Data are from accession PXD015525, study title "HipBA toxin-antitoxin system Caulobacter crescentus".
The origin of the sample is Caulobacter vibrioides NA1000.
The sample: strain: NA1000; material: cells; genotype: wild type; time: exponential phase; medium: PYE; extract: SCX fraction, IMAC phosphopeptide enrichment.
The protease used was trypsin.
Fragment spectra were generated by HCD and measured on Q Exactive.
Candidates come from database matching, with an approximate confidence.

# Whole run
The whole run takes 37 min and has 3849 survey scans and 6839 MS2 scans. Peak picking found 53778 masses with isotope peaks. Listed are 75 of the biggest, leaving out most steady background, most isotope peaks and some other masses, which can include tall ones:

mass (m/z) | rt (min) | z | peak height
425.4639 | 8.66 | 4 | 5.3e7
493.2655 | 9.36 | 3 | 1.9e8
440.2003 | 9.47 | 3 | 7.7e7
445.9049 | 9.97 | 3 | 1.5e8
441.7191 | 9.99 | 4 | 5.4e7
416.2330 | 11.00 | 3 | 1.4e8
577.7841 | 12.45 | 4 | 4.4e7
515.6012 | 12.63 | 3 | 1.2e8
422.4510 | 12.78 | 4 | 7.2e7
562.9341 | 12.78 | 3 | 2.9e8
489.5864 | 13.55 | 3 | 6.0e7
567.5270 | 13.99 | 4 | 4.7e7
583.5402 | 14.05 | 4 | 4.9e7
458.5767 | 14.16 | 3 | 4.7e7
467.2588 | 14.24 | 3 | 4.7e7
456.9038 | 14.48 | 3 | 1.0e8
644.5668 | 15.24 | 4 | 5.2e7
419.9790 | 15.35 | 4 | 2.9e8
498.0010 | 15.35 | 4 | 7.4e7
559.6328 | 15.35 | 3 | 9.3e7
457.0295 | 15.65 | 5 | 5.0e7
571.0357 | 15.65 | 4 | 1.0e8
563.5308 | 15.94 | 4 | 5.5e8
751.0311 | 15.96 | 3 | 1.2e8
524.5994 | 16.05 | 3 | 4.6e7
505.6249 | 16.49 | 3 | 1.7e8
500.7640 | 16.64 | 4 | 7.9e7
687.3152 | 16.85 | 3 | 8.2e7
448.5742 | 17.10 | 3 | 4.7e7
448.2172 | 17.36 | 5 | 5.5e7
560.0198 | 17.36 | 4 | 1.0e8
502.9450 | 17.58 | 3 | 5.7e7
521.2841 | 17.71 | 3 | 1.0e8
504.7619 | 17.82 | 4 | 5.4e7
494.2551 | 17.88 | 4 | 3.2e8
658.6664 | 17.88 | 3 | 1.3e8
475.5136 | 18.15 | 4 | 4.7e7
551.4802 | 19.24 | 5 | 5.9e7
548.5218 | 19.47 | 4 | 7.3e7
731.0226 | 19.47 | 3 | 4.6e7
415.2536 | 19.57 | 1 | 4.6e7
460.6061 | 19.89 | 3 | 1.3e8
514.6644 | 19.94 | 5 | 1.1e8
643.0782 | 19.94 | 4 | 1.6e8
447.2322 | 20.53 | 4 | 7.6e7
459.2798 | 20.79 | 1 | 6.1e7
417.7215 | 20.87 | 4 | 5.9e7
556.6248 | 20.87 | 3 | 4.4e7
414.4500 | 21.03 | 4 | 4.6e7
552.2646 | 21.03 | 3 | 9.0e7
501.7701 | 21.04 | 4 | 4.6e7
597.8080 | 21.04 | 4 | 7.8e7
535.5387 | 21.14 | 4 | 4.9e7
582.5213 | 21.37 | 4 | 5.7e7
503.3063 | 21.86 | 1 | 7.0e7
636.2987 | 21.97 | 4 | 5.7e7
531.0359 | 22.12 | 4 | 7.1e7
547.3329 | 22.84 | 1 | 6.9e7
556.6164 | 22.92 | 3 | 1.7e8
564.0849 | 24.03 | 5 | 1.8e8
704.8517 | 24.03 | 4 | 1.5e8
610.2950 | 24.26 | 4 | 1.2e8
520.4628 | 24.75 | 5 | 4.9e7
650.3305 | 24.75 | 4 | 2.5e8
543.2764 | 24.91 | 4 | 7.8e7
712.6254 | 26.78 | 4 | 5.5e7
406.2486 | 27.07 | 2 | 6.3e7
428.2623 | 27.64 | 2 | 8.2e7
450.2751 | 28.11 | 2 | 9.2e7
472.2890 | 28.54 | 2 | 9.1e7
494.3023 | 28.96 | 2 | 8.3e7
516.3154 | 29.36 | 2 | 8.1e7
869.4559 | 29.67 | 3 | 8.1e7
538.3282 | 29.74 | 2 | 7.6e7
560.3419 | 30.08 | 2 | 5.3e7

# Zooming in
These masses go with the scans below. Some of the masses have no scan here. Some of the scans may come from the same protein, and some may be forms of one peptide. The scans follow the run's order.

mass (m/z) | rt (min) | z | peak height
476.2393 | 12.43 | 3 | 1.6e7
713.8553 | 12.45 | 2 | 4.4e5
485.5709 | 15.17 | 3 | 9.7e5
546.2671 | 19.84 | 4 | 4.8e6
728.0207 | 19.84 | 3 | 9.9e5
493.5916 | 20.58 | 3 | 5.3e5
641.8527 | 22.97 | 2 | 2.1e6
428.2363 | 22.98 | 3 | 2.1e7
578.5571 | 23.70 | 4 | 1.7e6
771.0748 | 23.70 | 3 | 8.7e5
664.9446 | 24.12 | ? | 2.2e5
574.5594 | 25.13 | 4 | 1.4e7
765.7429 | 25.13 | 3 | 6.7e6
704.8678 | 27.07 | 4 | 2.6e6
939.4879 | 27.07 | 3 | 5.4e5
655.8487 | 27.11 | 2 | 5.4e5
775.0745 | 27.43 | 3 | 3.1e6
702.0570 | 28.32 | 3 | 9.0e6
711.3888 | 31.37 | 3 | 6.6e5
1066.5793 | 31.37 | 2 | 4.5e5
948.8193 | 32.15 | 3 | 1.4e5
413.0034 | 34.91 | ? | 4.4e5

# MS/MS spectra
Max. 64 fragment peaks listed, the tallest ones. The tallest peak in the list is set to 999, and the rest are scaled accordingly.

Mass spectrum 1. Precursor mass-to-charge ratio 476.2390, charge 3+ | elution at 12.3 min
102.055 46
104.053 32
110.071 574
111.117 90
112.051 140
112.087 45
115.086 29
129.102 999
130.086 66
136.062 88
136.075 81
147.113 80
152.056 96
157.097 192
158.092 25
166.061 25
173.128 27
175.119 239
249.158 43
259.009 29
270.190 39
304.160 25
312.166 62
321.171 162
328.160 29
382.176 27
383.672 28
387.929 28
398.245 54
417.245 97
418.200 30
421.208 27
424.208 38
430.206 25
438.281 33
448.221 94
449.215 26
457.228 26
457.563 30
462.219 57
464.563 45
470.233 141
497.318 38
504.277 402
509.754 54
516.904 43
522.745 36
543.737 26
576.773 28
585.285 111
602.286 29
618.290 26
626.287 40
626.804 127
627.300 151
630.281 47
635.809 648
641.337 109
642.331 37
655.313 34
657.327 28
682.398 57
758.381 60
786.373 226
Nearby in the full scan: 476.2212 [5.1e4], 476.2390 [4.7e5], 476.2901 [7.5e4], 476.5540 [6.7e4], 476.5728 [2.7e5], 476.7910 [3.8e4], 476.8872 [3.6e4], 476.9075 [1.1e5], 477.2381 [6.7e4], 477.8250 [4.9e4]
Proposed sequence: GVTGRDAEHSLER
ID confidence: very high
Matched peaks: 175.12 [y1], 304.16 [y2], 417.25 [y3], 504.28 [y4], 641.34 [y5], 321.17 [y5²⁺], 421.21 [y7²⁺], 585.29 [y10²⁺], 635.81 [y11²⁺], 424.21 [y11³⁺], 457.23 [y12³⁺], 157.10 [b2], 657.33 [b7], 786.37 [b8], 462.22 [b9²⁺], 626.80 [b12²⁺], 158.09 [y1-NH3], 312.17 [y5-H2O²⁺], 576.77 [y10-NH3²⁺], 627.30 [y11-NH3²⁺], 618.29 [b12-NH3²⁺], 129.10 [a2], 758.38 [a8], 470.23 [precursor-H2O³⁺], 430.21 [internal TGRD], 102.06 [Imm-E], 110.07 [Imm-H], 112.09 [Imm-R-NH3], 457.56 [y12³⁺+i]

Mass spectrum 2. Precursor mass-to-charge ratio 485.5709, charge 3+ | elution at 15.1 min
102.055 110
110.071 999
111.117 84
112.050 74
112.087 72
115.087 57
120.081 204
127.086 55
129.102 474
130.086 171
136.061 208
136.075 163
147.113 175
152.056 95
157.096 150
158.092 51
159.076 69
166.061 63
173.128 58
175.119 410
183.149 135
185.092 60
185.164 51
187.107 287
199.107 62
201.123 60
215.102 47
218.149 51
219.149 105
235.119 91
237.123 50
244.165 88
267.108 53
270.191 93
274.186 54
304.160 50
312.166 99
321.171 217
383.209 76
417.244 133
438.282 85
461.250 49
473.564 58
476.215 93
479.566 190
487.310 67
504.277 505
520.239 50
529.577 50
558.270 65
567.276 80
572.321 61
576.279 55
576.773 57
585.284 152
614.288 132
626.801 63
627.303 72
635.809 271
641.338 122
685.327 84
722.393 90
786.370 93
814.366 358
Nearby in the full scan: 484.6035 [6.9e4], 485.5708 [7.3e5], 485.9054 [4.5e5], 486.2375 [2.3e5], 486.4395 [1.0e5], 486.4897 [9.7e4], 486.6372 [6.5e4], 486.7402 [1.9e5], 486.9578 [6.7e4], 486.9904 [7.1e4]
Relative to scan 1, this peptide measures about 28.00 Da heavier. Recurring here: scan 1's y1, y2, y3, y4, y5, y5²⁺, y10²⁺ and y11²⁺. Moved by the same mass, divided by the ion's charge: scan 1's b2 to 185.09, b7 to 685.33, b8 to 814.37, b9²⁺ to 476.22.
Proposed sequence: [+27.9949]-GVTGRDAEHSLER
ID confidence: high
Matched peaks: 175.12 [y1], 304.16 [y2], 417.24 [y3], 504.28 [y4], 641.34 [y5], 321.17 [y5²⁺], 585.28 [y10²⁺], 635.81 [y11²⁺], 185.09 [b2], 614.29 [b6], 685.33 [b7], 814.37 [b8], 476.22 [b9²⁺], 576.28 [b11²⁺], 158.09 [y1-NH3], 312.17 [y5-H2O²⁺], 576.77 [y10-NH3²⁺], 626.80 [y11-H2O²⁺], 157.10 [a2], 786.37 [a8], 479.57 [precursor-H2O³⁺], 159.08 [internal TG], 173.13 [internal VT-CO], 201.12 [internal VT], 267.11 [internal EH], 102.06 [Imm-E], 110.07 [Imm-H], 112.09 [Imm-R-NH3], 627.30 [y11-H2O²⁺+i]

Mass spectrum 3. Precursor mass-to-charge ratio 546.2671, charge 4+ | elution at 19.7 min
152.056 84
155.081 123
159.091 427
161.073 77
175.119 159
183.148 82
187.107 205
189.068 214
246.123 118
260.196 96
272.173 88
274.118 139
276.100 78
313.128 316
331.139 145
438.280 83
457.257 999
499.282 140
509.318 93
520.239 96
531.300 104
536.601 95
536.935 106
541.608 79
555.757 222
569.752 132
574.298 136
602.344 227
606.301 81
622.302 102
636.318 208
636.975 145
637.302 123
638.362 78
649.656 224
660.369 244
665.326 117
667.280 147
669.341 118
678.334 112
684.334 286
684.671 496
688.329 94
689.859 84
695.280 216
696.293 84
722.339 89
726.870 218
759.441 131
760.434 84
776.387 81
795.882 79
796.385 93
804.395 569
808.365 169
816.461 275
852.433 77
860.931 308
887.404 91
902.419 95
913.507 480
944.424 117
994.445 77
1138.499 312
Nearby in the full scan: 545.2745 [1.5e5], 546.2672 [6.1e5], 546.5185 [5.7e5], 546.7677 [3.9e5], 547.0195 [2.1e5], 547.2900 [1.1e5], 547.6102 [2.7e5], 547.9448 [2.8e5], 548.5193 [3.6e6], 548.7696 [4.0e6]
Proposed sequence: MGSWLGGDRDGHPGVNGQTLK
ID confidence: very high
Matched peaks: 260.20 [y2], 660.37 [y6], 759.44 [y7], 816.46 [y8], 913.51 [y9], 457.26 [y9²⁺], 689.86 [y13²⁺], 804.40 [y16²⁺], 536.60 [y16³⁺], 860.93 [y17²⁺], 574.30 [y17³⁺], 636.32 [y18³⁺], 665.33 [y19³⁺], 684.33 [y20³⁺], 189.07 [b2], 276.10 [b3], 795.88 [y16-NH3²⁺], 852.43 [y17-NH3²⁺], 161.07 [a2], 155.08 [internal PG], 246.12 [internal SW-CO], 274.12 [internal SW], 313.13 [internal GSW-H2O], 331.14 [internal GSW], 159.09 [Imm-W], 536.94 [y16³⁺+i], 684.67 [y20³⁺+i], 796.39 [y16-NH3²⁺+i]

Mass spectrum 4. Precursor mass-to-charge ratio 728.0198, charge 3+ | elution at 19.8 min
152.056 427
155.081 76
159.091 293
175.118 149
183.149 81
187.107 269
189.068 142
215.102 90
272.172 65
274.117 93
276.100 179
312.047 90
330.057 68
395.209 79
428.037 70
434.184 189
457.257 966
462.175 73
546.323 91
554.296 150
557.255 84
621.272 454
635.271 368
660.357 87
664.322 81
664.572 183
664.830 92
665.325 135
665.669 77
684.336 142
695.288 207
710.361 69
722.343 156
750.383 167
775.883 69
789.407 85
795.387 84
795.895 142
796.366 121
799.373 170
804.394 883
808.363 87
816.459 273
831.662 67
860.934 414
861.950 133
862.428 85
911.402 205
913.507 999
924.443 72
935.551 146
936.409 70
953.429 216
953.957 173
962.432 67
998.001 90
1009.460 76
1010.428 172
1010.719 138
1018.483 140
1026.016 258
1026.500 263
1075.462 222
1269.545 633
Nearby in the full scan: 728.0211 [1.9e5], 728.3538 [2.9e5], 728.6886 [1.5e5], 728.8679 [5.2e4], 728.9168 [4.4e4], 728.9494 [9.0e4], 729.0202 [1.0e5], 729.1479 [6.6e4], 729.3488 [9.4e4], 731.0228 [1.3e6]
The same neutral mass as scan 3, at another charge and at about the same time. Recurring here: that scan's y6, y8, y9, y9²⁺, y16²⁺, y17²⁺, y19³⁺ and y20³⁺.
Proposed sequence: MGSWLGGDRDGHPGVNGQTLK
ID confidence: very high
Matched peaks: 546.32 [y5], 660.36 [y6], 816.46 [y8], 913.51 [y9], 457.26 [y9²⁺], 554.30 [y11²⁺], 775.88 [y15²⁺], 804.39 [y16²⁺], 860.93 [y17²⁺], 665.33 [y19³⁺], 684.34 [y20³⁺], 189.07 [b2], 276.10 [b3], 462.18 [b4], 1075.46 [b10], 1269.55 [b12], 635.27 [b12²⁺], 911.40 [b18²⁺], 795.39 [y16-H2O²⁺], 557.26 [b5-H2O], 1009.46 [b20-H2O²⁺], 434.18 [a4], 722.34 [precursor-NH3³⁺], 155.08 [internal PG], 274.12 [internal SW], 159.09 [Imm-W], 795.90 [y16-H2O²⁺+i]

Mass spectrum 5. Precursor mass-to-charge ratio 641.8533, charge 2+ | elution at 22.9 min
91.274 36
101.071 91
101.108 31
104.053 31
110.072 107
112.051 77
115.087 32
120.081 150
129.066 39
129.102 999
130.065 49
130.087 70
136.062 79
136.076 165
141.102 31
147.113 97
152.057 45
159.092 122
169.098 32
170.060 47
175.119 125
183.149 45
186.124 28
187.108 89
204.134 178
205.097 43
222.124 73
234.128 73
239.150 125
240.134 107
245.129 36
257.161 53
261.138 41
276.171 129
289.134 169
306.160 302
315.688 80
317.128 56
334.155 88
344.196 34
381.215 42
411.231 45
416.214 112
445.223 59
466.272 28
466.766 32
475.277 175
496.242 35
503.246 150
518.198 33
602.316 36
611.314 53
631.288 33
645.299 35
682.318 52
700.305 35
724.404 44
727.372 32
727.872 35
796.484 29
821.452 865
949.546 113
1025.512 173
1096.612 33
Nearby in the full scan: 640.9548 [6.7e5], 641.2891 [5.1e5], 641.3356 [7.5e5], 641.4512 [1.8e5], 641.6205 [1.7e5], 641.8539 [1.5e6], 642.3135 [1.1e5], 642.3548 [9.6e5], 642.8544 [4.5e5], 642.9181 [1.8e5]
Proposed sequence: WFKPISYSVR
ID confidence: very high
Matched peaks: 175.12 [y1], 611.31 [y5], 306.16 [y5²⁺], 724.40 [y6], 821.45 [y7], 411.23 [y7²⁺], 949.55 [y8], 475.28 [y8²⁺], 1096.61 [y9], 334.16 [b2], 257.16 [y2-NH3], 344.20 [y3-NH3], 466.27 [y8-H2O²⁺], 466.77 [y8-NH3²⁺], 445.22 [b3-NH3], 101.11 [Imm-K], 120.08 [Imm-F], 136.08 [Imm-Y], 159.09 [Imm-W]

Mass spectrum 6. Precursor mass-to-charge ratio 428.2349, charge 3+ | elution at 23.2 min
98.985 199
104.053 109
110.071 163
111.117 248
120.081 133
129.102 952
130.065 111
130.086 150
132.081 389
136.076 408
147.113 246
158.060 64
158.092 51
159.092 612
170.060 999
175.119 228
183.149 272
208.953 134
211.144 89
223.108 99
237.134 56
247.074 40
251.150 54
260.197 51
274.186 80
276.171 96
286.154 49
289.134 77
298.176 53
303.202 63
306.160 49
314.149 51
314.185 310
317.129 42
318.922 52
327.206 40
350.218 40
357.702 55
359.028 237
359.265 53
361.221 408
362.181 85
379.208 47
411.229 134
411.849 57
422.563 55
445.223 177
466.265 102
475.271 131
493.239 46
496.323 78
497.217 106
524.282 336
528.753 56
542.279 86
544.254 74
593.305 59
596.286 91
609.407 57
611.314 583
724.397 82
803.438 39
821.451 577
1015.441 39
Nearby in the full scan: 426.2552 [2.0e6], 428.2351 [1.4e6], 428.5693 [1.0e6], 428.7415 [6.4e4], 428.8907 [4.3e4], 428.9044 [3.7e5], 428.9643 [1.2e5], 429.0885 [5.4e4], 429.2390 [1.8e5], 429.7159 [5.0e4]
Same neutral mass as scan 5, at another charge and at about the same time. Shared peaks include that scan's y1, y5, y5²⁺, y6, y7, y7²⁺ and y8²⁺.
Proposed sequence: WFKPISYSVR
ID confidence: very high
Matched peaks: 175.12 [y1], 274.19 [y2], 361.22 [y3], 524.28 [y4], 611.31 [y5], 306.16 [y5²⁺], 724.40 [y6], 821.45 [y7], 411.23 [y7²⁺], 475.27 [y8²⁺], 158.09 [y1-NH3], 593.31 [y5-H2O], 803.44 [y7-H2O], 445.22 [b3-NH3], 542.28 [b4-NH3], 422.56 [precursor-NH3³⁺], 183.15 [internal PI-CO], 211.14 [internal PI], 276.17 [internal FK], 298.18 [internal PIS], 120.08 [Imm-F], 136.08 [Imm-Y], 159.09 [Imm-W]

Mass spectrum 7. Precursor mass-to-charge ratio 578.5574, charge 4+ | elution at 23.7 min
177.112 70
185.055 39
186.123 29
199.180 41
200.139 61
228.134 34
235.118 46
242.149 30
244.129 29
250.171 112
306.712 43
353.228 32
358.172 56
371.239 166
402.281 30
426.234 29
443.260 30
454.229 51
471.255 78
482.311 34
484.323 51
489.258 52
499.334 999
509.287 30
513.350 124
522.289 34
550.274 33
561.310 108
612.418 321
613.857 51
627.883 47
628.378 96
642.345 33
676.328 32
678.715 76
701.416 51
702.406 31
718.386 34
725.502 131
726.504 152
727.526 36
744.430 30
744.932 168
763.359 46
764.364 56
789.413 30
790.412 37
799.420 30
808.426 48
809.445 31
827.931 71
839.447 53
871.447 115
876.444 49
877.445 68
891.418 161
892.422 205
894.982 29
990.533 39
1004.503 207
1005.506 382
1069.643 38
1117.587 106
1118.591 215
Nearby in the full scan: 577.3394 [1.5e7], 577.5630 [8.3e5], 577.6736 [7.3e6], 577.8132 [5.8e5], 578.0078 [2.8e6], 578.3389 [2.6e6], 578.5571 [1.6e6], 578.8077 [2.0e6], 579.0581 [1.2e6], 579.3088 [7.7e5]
Proposed sequence: SGVNIVSGGTDSHLM[+15.9949]LVDLRPK
ID confidence: high
Matched peaks: 513.35 [y4], 628.38 [y5], 799.42 [y14²⁺], 827.93 [y15²⁺], 871.45 [y16²⁺], 244.13 [b3], 358.17 [b4], 471.26 [b5], 790.41 [y14-H2O²⁺], 839.45 [y16-CH4SO²⁺], 454.23 [b5-NH3], 891.42 [b18-NH3²⁺], 443.26 [a5]
Likely co-fragmented peptide: AGISFGKDDIIIPVRK [z=3] - 242.15 [b3], 402.28 [y3], 499.33 [y4], 612.42 [y5], 725.50 [y6], 1004.50 [b10], 1117.59 [b11]

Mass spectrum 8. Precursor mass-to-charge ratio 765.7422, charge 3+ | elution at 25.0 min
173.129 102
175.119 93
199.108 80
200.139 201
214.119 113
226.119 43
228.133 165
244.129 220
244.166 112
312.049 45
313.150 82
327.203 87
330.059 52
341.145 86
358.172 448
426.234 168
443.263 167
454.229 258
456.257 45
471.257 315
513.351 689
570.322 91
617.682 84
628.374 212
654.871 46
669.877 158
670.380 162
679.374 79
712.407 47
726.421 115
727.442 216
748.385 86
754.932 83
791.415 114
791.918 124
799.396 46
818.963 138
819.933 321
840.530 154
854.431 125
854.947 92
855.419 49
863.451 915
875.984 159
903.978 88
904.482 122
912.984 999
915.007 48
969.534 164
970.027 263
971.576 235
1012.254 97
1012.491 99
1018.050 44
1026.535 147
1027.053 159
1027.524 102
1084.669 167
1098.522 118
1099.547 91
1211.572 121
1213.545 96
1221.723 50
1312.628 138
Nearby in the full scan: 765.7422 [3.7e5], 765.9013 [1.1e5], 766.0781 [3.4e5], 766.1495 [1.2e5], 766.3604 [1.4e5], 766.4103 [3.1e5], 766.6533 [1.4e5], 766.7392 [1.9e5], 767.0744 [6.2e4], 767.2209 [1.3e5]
Compared with scan 7, the neutral mass is about 16.00 Da lighter. Recurring here: that scan's b3, b4, b5, y4 and y5. Shifted by that mass, divided by the ion's charge: scan 7's y14²⁺ to 791.42, y15²⁺ to 819.93, y16²⁺ to 863.45.
Proposed sequence: SGVNIVSGGTDSHLMLVDLRPK
ID confidence: very high
Matched peaks: 244.17 [y2], 513.35 [y4], 628.37 [y5], 727.44 [y6], 840.53 [y7], 971.58 [y8], 1084.67 [y9], 1221.72 [y10], 654.87 [y11²⁺], 791.42 [y14²⁺], 819.93 [y15²⁺], 863.45 [y16²⁺], 912.98 [y17²⁺], 969.53 [y18²⁺], 244.13 [b3], 358.17 [b4], 471.26 [b5], 570.32 [b6], 1211.57 [b13], 1026.54 [b20²⁺], 854.95 [y16-NH3²⁺], 903.98 [y17-H2O²⁺], 904.48 [y17-NH3²⁺], 1018.05 [y19-NH3²⁺], 226.12 [b3-H2O], 341.15 [b4-NH3], 454.23 [b5-NH3], 854.43 [b10-H2O], 855.42 [b10-NH3], 443.26 [a5], 200.14 [internal NI-CO], 214.12 [internal VN], 228.13 [internal NI], 327.20 [internal VNI], 791.92 [y14²⁺+i], 970.03 [y18²⁺+i]

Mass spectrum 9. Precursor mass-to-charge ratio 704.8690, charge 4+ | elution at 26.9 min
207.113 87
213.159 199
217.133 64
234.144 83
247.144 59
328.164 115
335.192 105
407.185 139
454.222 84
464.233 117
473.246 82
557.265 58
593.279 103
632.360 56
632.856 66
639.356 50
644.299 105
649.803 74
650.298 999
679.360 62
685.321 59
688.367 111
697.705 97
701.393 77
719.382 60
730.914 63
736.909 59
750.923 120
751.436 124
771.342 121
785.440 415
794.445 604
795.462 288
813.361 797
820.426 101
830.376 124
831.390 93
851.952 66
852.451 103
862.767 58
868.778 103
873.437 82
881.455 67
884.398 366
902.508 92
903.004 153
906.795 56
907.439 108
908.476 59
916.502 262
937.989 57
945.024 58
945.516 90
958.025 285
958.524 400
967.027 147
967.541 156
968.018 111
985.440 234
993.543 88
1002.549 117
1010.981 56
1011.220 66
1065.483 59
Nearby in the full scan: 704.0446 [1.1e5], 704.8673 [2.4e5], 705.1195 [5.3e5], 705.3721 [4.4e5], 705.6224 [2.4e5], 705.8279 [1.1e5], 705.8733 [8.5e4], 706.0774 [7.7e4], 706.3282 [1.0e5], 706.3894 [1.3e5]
Proposed sequence: VLIDELSHQRPLVSPFTAYGEETSK
ID confidence: very high
Matched peaks: 234.14 [y2], 335.19 [y3], 464.23 [y4], 593.28 [y5], 650.30 [y6], 813.36 [y7], 407.19 [y7²⁺], 884.40 [y8], 985.44 [y9], 868.78 [y23³⁺], 213.16 [b2], 701.39 [b12²⁺], 750.92 [b13²⁺], 794.45 [b14²⁺], 916.50 [b16²⁺], 967.03 [b17²⁺], 1002.55 [b18²⁺], 649.80 [y12-H2O²⁺], 785.44 [b14-H2O²⁺], 958.03 [b17-H2O²⁺], 958.52 [b17-NH3²⁺], 993.54 [b18-H2O²⁺]

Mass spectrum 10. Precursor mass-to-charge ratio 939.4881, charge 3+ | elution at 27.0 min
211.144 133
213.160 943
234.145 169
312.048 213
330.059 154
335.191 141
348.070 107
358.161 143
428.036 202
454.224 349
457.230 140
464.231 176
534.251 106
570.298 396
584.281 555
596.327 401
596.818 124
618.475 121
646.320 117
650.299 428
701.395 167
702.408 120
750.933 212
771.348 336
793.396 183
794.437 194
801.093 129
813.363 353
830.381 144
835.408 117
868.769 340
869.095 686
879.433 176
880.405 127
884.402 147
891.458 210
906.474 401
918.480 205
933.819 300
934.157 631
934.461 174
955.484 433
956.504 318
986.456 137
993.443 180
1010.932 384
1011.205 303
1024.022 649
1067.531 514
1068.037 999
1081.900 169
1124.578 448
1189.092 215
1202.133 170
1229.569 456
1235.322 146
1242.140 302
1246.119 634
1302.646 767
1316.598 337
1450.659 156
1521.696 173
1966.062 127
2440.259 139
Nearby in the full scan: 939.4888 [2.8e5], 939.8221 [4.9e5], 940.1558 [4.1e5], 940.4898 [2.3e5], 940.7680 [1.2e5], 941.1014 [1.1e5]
The same neutral mass as scan 9, in a different charge state and at about the same time. Shared peaks include scan 9's b14²⁺, y2, y3, y4, y6, y7, y8 and y23³⁺.
Proposed sequence: VLIDELSHQRPLVSPFTAYGEETSK
ID confidence: very high
Matched peaks: 234.15 [y2], 335.19 [y3], 464.23 [y4], 650.30 [y6], 813.36 [y7], 884.40 [y8], 1229.57 [y11], 1316.60 [y12], 891.46 [y16²⁺], 955.48 [y17²⁺], 1024.02 [y18²⁺], 1067.53 [y19²⁺], 1246.12 [y22²⁺], 1302.65 [y23²⁺], 868.77 [y23³⁺], 213.16 [b2], 596.33 [b10²⁺], 701.40 [b12²⁺], 750.93 [b13²⁺], 794.44 [b14²⁺], 933.82 [precursor-NH3³⁺], 211.14 [internal PL], 358.16 [internal IDE], 934.16 [precursor-NH3³⁺+i], 1068.04 [y19²⁺+i]

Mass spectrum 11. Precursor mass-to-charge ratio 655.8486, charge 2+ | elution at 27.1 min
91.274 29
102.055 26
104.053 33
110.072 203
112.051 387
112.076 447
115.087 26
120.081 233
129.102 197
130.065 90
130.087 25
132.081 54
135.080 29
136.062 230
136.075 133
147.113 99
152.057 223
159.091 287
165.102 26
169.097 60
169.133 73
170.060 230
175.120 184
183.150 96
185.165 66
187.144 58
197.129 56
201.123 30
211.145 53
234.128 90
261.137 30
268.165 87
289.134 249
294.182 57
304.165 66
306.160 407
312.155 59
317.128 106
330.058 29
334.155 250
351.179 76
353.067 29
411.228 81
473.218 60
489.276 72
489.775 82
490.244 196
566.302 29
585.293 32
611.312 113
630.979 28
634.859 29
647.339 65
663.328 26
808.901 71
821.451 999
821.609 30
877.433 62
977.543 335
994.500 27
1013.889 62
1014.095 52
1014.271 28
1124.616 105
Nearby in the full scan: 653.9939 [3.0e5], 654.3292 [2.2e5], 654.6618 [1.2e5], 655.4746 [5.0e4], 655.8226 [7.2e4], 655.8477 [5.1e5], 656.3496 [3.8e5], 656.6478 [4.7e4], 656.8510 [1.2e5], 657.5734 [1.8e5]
Against scan 5, this peptide measures about 27.99 Da heavier. The peaks in common include scan 5's b2, y1, y5, y5²⁺, y7 and y7²⁺. Shifted by that mass, divided by the ion's charge: that scan's y8 to 977.54, y8²⁺ to 489.28, y9 to 1124.62.
Proposed sequence: WFK[+27.9949]PISYSVR
ID confidence: high
Matched peaks: 175.12 [y1], 611.31 [y5], 306.16 [y5²⁺], 821.45 [y7], 411.23 [y7²⁺], 977.54 [y8], 489.28 [y8²⁺], 1124.62 [y9], 334.16 [b2], 490.24 [b3], 473.22 [b3-NH3], 647.34 [precursor-NH3²⁺], 183.15 [internal PI-CO], 201.12 [internal IS], 211.15 [internal PI], 304.17 [internal FK[+27.9949]], 120.08 [Imm-F], 136.08 [Imm-Y], 159.09 [Imm-W], 489.78 [y8²⁺+i]

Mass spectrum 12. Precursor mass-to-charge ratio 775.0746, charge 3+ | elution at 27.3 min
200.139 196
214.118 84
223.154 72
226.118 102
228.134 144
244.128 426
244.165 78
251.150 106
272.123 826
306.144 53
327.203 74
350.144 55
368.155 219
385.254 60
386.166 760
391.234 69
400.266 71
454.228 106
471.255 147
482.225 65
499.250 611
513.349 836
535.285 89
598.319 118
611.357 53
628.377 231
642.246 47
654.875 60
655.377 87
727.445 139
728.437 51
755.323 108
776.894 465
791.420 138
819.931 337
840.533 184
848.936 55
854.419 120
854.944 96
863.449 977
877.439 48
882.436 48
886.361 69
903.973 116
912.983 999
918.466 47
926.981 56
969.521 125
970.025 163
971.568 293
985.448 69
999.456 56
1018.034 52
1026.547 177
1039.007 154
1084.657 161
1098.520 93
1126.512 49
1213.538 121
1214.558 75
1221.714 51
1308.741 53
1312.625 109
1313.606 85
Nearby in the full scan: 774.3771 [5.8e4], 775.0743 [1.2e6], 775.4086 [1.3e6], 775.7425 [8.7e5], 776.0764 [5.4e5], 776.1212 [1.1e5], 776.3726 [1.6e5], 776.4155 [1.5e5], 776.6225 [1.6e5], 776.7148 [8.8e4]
Compared with scan 8, the neutral mass is about 28.00 Da heavier. Shared peaks include that scan's y9, y10, y11²⁺, y14²⁺, y15²⁺, y16²⁺, y17²⁺ and y18²⁺. Shifted by that mass: scan 8's b3 to 272.12, b4 to 386.17, b5 to 499.25, b6 to 598.32.
Proposed sequence: [+27.9949]-SGVNIVSGGTDSHLMLVDLRPK
ID confidence: moderate
Matched peaks: 244.17 [y2], 400.27 [y3], 513.35 [y4], 628.38 [y5], 727.45 [y6], 840.53 [y7], 971.57 [y8], 1084.66 [y9], 1221.71 [y10], 611.36 [y10²⁺], 1308.74 [y11], 654.88 [y11²⁺], 791.42 [y14²⁺], 819.93 [y15²⁺], 863.45 [y16²⁺], 912.98 [y17²⁺], 969.52 [y18²⁺], 1026.55 [y19²⁺], 272.12 [b3], 386.17 [b4], 499.25 [b5], 598.32 [b6], 854.94 [y16-NH3²⁺], 903.97 [y17-H2O²⁺], 1018.03 [y19-NH3²⁺], 368.16 [b4-H2O], 482.23 [b5-NH3], 882.44 [b10-H2O], 244.13 [a3], 471.26 [a5], 200.14 [internal NI-CO], 214.12 [internal VN], 223.15 [internal HL-CO], 228.13 [internal NI], 251.15 [internal HL], 327.20 [internal VNI], 655.38 [y11²⁺+i], 970.03 [y18²⁺+i]

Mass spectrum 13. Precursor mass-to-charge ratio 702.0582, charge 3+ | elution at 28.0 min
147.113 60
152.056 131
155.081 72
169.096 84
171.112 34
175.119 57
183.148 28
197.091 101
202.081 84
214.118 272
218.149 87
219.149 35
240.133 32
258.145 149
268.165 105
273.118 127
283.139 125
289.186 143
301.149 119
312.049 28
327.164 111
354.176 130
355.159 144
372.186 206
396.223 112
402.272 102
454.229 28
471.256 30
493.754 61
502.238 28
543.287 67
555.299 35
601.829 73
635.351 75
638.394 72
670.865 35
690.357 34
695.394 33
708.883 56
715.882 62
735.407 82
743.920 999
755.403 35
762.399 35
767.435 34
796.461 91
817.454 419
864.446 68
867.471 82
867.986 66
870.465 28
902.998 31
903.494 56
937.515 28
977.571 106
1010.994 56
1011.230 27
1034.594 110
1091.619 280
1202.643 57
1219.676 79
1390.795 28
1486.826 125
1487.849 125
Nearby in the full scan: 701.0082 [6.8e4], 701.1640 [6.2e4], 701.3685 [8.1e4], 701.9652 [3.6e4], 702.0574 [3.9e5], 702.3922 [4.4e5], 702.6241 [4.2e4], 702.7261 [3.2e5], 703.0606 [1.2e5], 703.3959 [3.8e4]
Proposed sequence: VNSAVFPGLQGGPLEHVIAAK
ID confidence: very high
Matched peaks: 147.11 [y1], 218.15 [y2], 289.19 [y3], 402.27 [y4], 638.39 [y6], 767.44 [y7], 977.57 [y9], 1034.59 [y10], 1091.62 [y11], 1219.68 [y12], 695.39 [y14²⁺], 1486.83 [y15], 743.92 [y15²⁺], 817.45 [y16²⁺], 214.12 [b2], 301.15 [b3], 372.19 [b4], 471.26 [b5], 1202.64 [y12-NH3], 601.83 [y12-NH3²⁺], 735.41 [y15-NH3²⁺], 937.52 [y19-NH3²⁺], 197.09 [b2-NH3], 283.14 [b3-H2O], 354.18 [b4-H2O], 355.16 [b4-NH3], 454.23 [b5-NH3], 867.47 [b9-H2O], 155.08 [internal PG], 171.11 [internal AV], 202.08 [internal NS], 240.13 [internal SAV-H2O], 258.15 [internal SAV], 268.17 [internal PGL], 273.12 [internal NSA], 396.22 [internal PGLQ]

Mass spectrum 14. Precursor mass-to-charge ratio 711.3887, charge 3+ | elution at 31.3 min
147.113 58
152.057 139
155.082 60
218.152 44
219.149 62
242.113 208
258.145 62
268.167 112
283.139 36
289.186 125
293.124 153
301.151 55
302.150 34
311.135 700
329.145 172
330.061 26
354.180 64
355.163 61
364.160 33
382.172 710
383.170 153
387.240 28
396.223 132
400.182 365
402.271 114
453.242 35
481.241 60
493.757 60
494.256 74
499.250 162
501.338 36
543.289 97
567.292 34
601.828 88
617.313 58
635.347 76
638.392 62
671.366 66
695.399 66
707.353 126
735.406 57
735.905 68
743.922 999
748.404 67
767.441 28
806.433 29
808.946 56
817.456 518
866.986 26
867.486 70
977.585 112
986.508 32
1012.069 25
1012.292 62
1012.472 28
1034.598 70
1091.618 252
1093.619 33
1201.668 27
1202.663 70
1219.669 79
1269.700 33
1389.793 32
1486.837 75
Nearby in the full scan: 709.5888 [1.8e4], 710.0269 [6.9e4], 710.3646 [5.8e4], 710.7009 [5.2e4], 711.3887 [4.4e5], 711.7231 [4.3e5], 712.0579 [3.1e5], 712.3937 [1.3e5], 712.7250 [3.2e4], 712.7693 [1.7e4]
Relative to scan 13, the neutral mass is about 27.99 Da heavier. Shared peaks include scan 13's y9, y10, y11, y12, y14²⁺, y15, y15²⁺ and y16²⁺. Shifted by that mass: scan 13's b2 to 242.11, b3 to 329.15, b4 to 400.18, b5 to 499.25.
Proposed sequence: [+27.9949]-VNSAVFPGLQGGPLEHVIAAK
ID confidence: high
Matched peaks: 147.11 [y1], 218.15 [y2], 289.19 [y3], 402.27 [y4], 501.34 [y5], 638.39 [y6], 767.44 [y7], 977.59 [y9], 1034.60 [y10], 1091.62 [y11], 1219.67 [y12], 1389.79 [y14], 695.40 [y14²⁺], 1486.84 [y15], 743.92 [y15²⁺], 817.46 [y16²⁺], 866.99 [y17²⁺], 242.11 [b2], 329.15 [b3], 400.18 [b4], 499.25 [b5], 1201.67 [y12-H2O], 1202.66 [y12-NH3], 601.83 [y12-NH3²⁺], 735.41 [y15-NH3²⁺], 808.95 [y16-NH3²⁺], 311.14 [b3-H2O], 382.17 [b4-H2O], 481.24 [b5-H2O], 301.15 [a3], 155.08 [internal PG], 258.15 [internal SAV], 268.17 [internal PGL], 302.15 [internal FPG], 396.22 [internal PGLQ], 453.24 [internal PGLQG], 735.91 [y15-NH3²⁺+i]

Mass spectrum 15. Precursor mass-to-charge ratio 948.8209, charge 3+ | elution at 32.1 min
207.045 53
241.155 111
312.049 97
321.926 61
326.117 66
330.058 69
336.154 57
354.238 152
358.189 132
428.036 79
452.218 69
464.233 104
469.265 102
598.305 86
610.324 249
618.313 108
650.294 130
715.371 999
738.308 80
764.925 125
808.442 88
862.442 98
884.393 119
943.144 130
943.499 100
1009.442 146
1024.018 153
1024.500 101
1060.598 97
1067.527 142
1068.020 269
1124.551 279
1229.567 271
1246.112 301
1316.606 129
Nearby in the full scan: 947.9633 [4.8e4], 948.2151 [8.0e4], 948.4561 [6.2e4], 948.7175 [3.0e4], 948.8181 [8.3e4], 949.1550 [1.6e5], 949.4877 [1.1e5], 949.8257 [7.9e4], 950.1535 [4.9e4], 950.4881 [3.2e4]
Relative to scan 9, this peptide measures about 27.99 Da heavier. Recurring here: scan 9's y4, y6 and y8. Shifted by that mass, divided by the ion's charge: that scan's b2 to 241.16, b13²⁺ to 764.93, b14²⁺ to 808.44.
Proposed sequence: [+27.9949]-VLIDELSHQRPLVSPFTAYGEETSK
ID confidence: high
Matched peaks: 464.23 [y4], 650.29 [y6], 884.39 [y8], 1229.57 [y11], 1316.61 [y12], 1024.02 [y18²⁺], 1067.53 [y19²⁺], 1246.11 [y22²⁺], 241.16 [b2], 354.24 [b3], 469.27 [b4], 598.31 [b5], 610.32 [b10²⁺], 764.93 [b13²⁺], 808.44 [b14²⁺], 943.14 [precursor-NH3³⁺], 336.15 [internal TAY], 1068.02 [y19²⁺+i]

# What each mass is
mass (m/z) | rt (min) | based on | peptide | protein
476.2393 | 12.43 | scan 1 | GVTGRDAEHSLER | glyA
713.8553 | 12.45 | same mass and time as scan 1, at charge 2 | GVTGRDAEHSLER | glyA
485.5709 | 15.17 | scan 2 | [+27.9949]-GVTGRDAEHSLER | glyA
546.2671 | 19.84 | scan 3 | MGSWLGGDRDGHPGVNGQTLK | ppc
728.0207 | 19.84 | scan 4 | MGSWLGGDRDGHPGVNGQTLK | ppc
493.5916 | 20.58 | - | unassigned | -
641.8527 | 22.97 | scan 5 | WFKPISYSVR | glyA
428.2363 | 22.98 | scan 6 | WFKPISYSVR | glyA
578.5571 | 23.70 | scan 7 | SGVNIVSGGTDSHLM[+15.9949]LVDLRPK | glyA
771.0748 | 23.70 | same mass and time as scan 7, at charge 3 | SGVNIVSGGTDSHLM[+15.9949]LVDLRPK | glyA
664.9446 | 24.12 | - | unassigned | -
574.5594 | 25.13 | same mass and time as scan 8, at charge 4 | SGVNIVSGGTDSHLMLVDLRPK | glyA
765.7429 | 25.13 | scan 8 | SGVNIVSGGTDSHLMLVDLRPK | glyA
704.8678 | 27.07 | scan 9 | VLIDELSHQRPLVSPFTAYGEETSK | ppc
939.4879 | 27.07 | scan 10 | VLIDELSHQRPLVSPFTAYGEETSK | ppc
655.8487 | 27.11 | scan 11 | WFK[+27.9949]PISYSVR | glyA
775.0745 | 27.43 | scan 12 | [+27.9949]-SGVNIVSGGTDSHLMLVDLRPK (uncertain) | glyA, if the peptide is right
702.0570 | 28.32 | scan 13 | VNSAVFPGLQGGPLEHVIAAK | glyA
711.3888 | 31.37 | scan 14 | [+27.9949]-VNSAVFPGLQGGPLEHVIAAK | glyA
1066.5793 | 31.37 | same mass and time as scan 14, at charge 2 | [+27.9949]-VNSAVFPGLQGGPLEHVIAAK | glyA
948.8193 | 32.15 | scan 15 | [+27.9949]-VLIDELSHQRPLVSPFTAYGEETSK | ppc
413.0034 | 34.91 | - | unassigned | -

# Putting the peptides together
- Scans 1, 2, 5, 6, 7, 8, 11, 13 and 14: 4 peptides of Serine hydroxymethyltransferase (glyA, Q9A8J6). These scans cover residues 146-155, 258-278 and 311-345 of its 429 residues. Scan 12 may belong here too.
- Scans 3, 4, 9, 10 and 15: 2 peptides of Phosphoenolpyruvate carboxylase (ppc, Q9A871). These scans cover residues 252-272 and 448-472 of its 909 residues.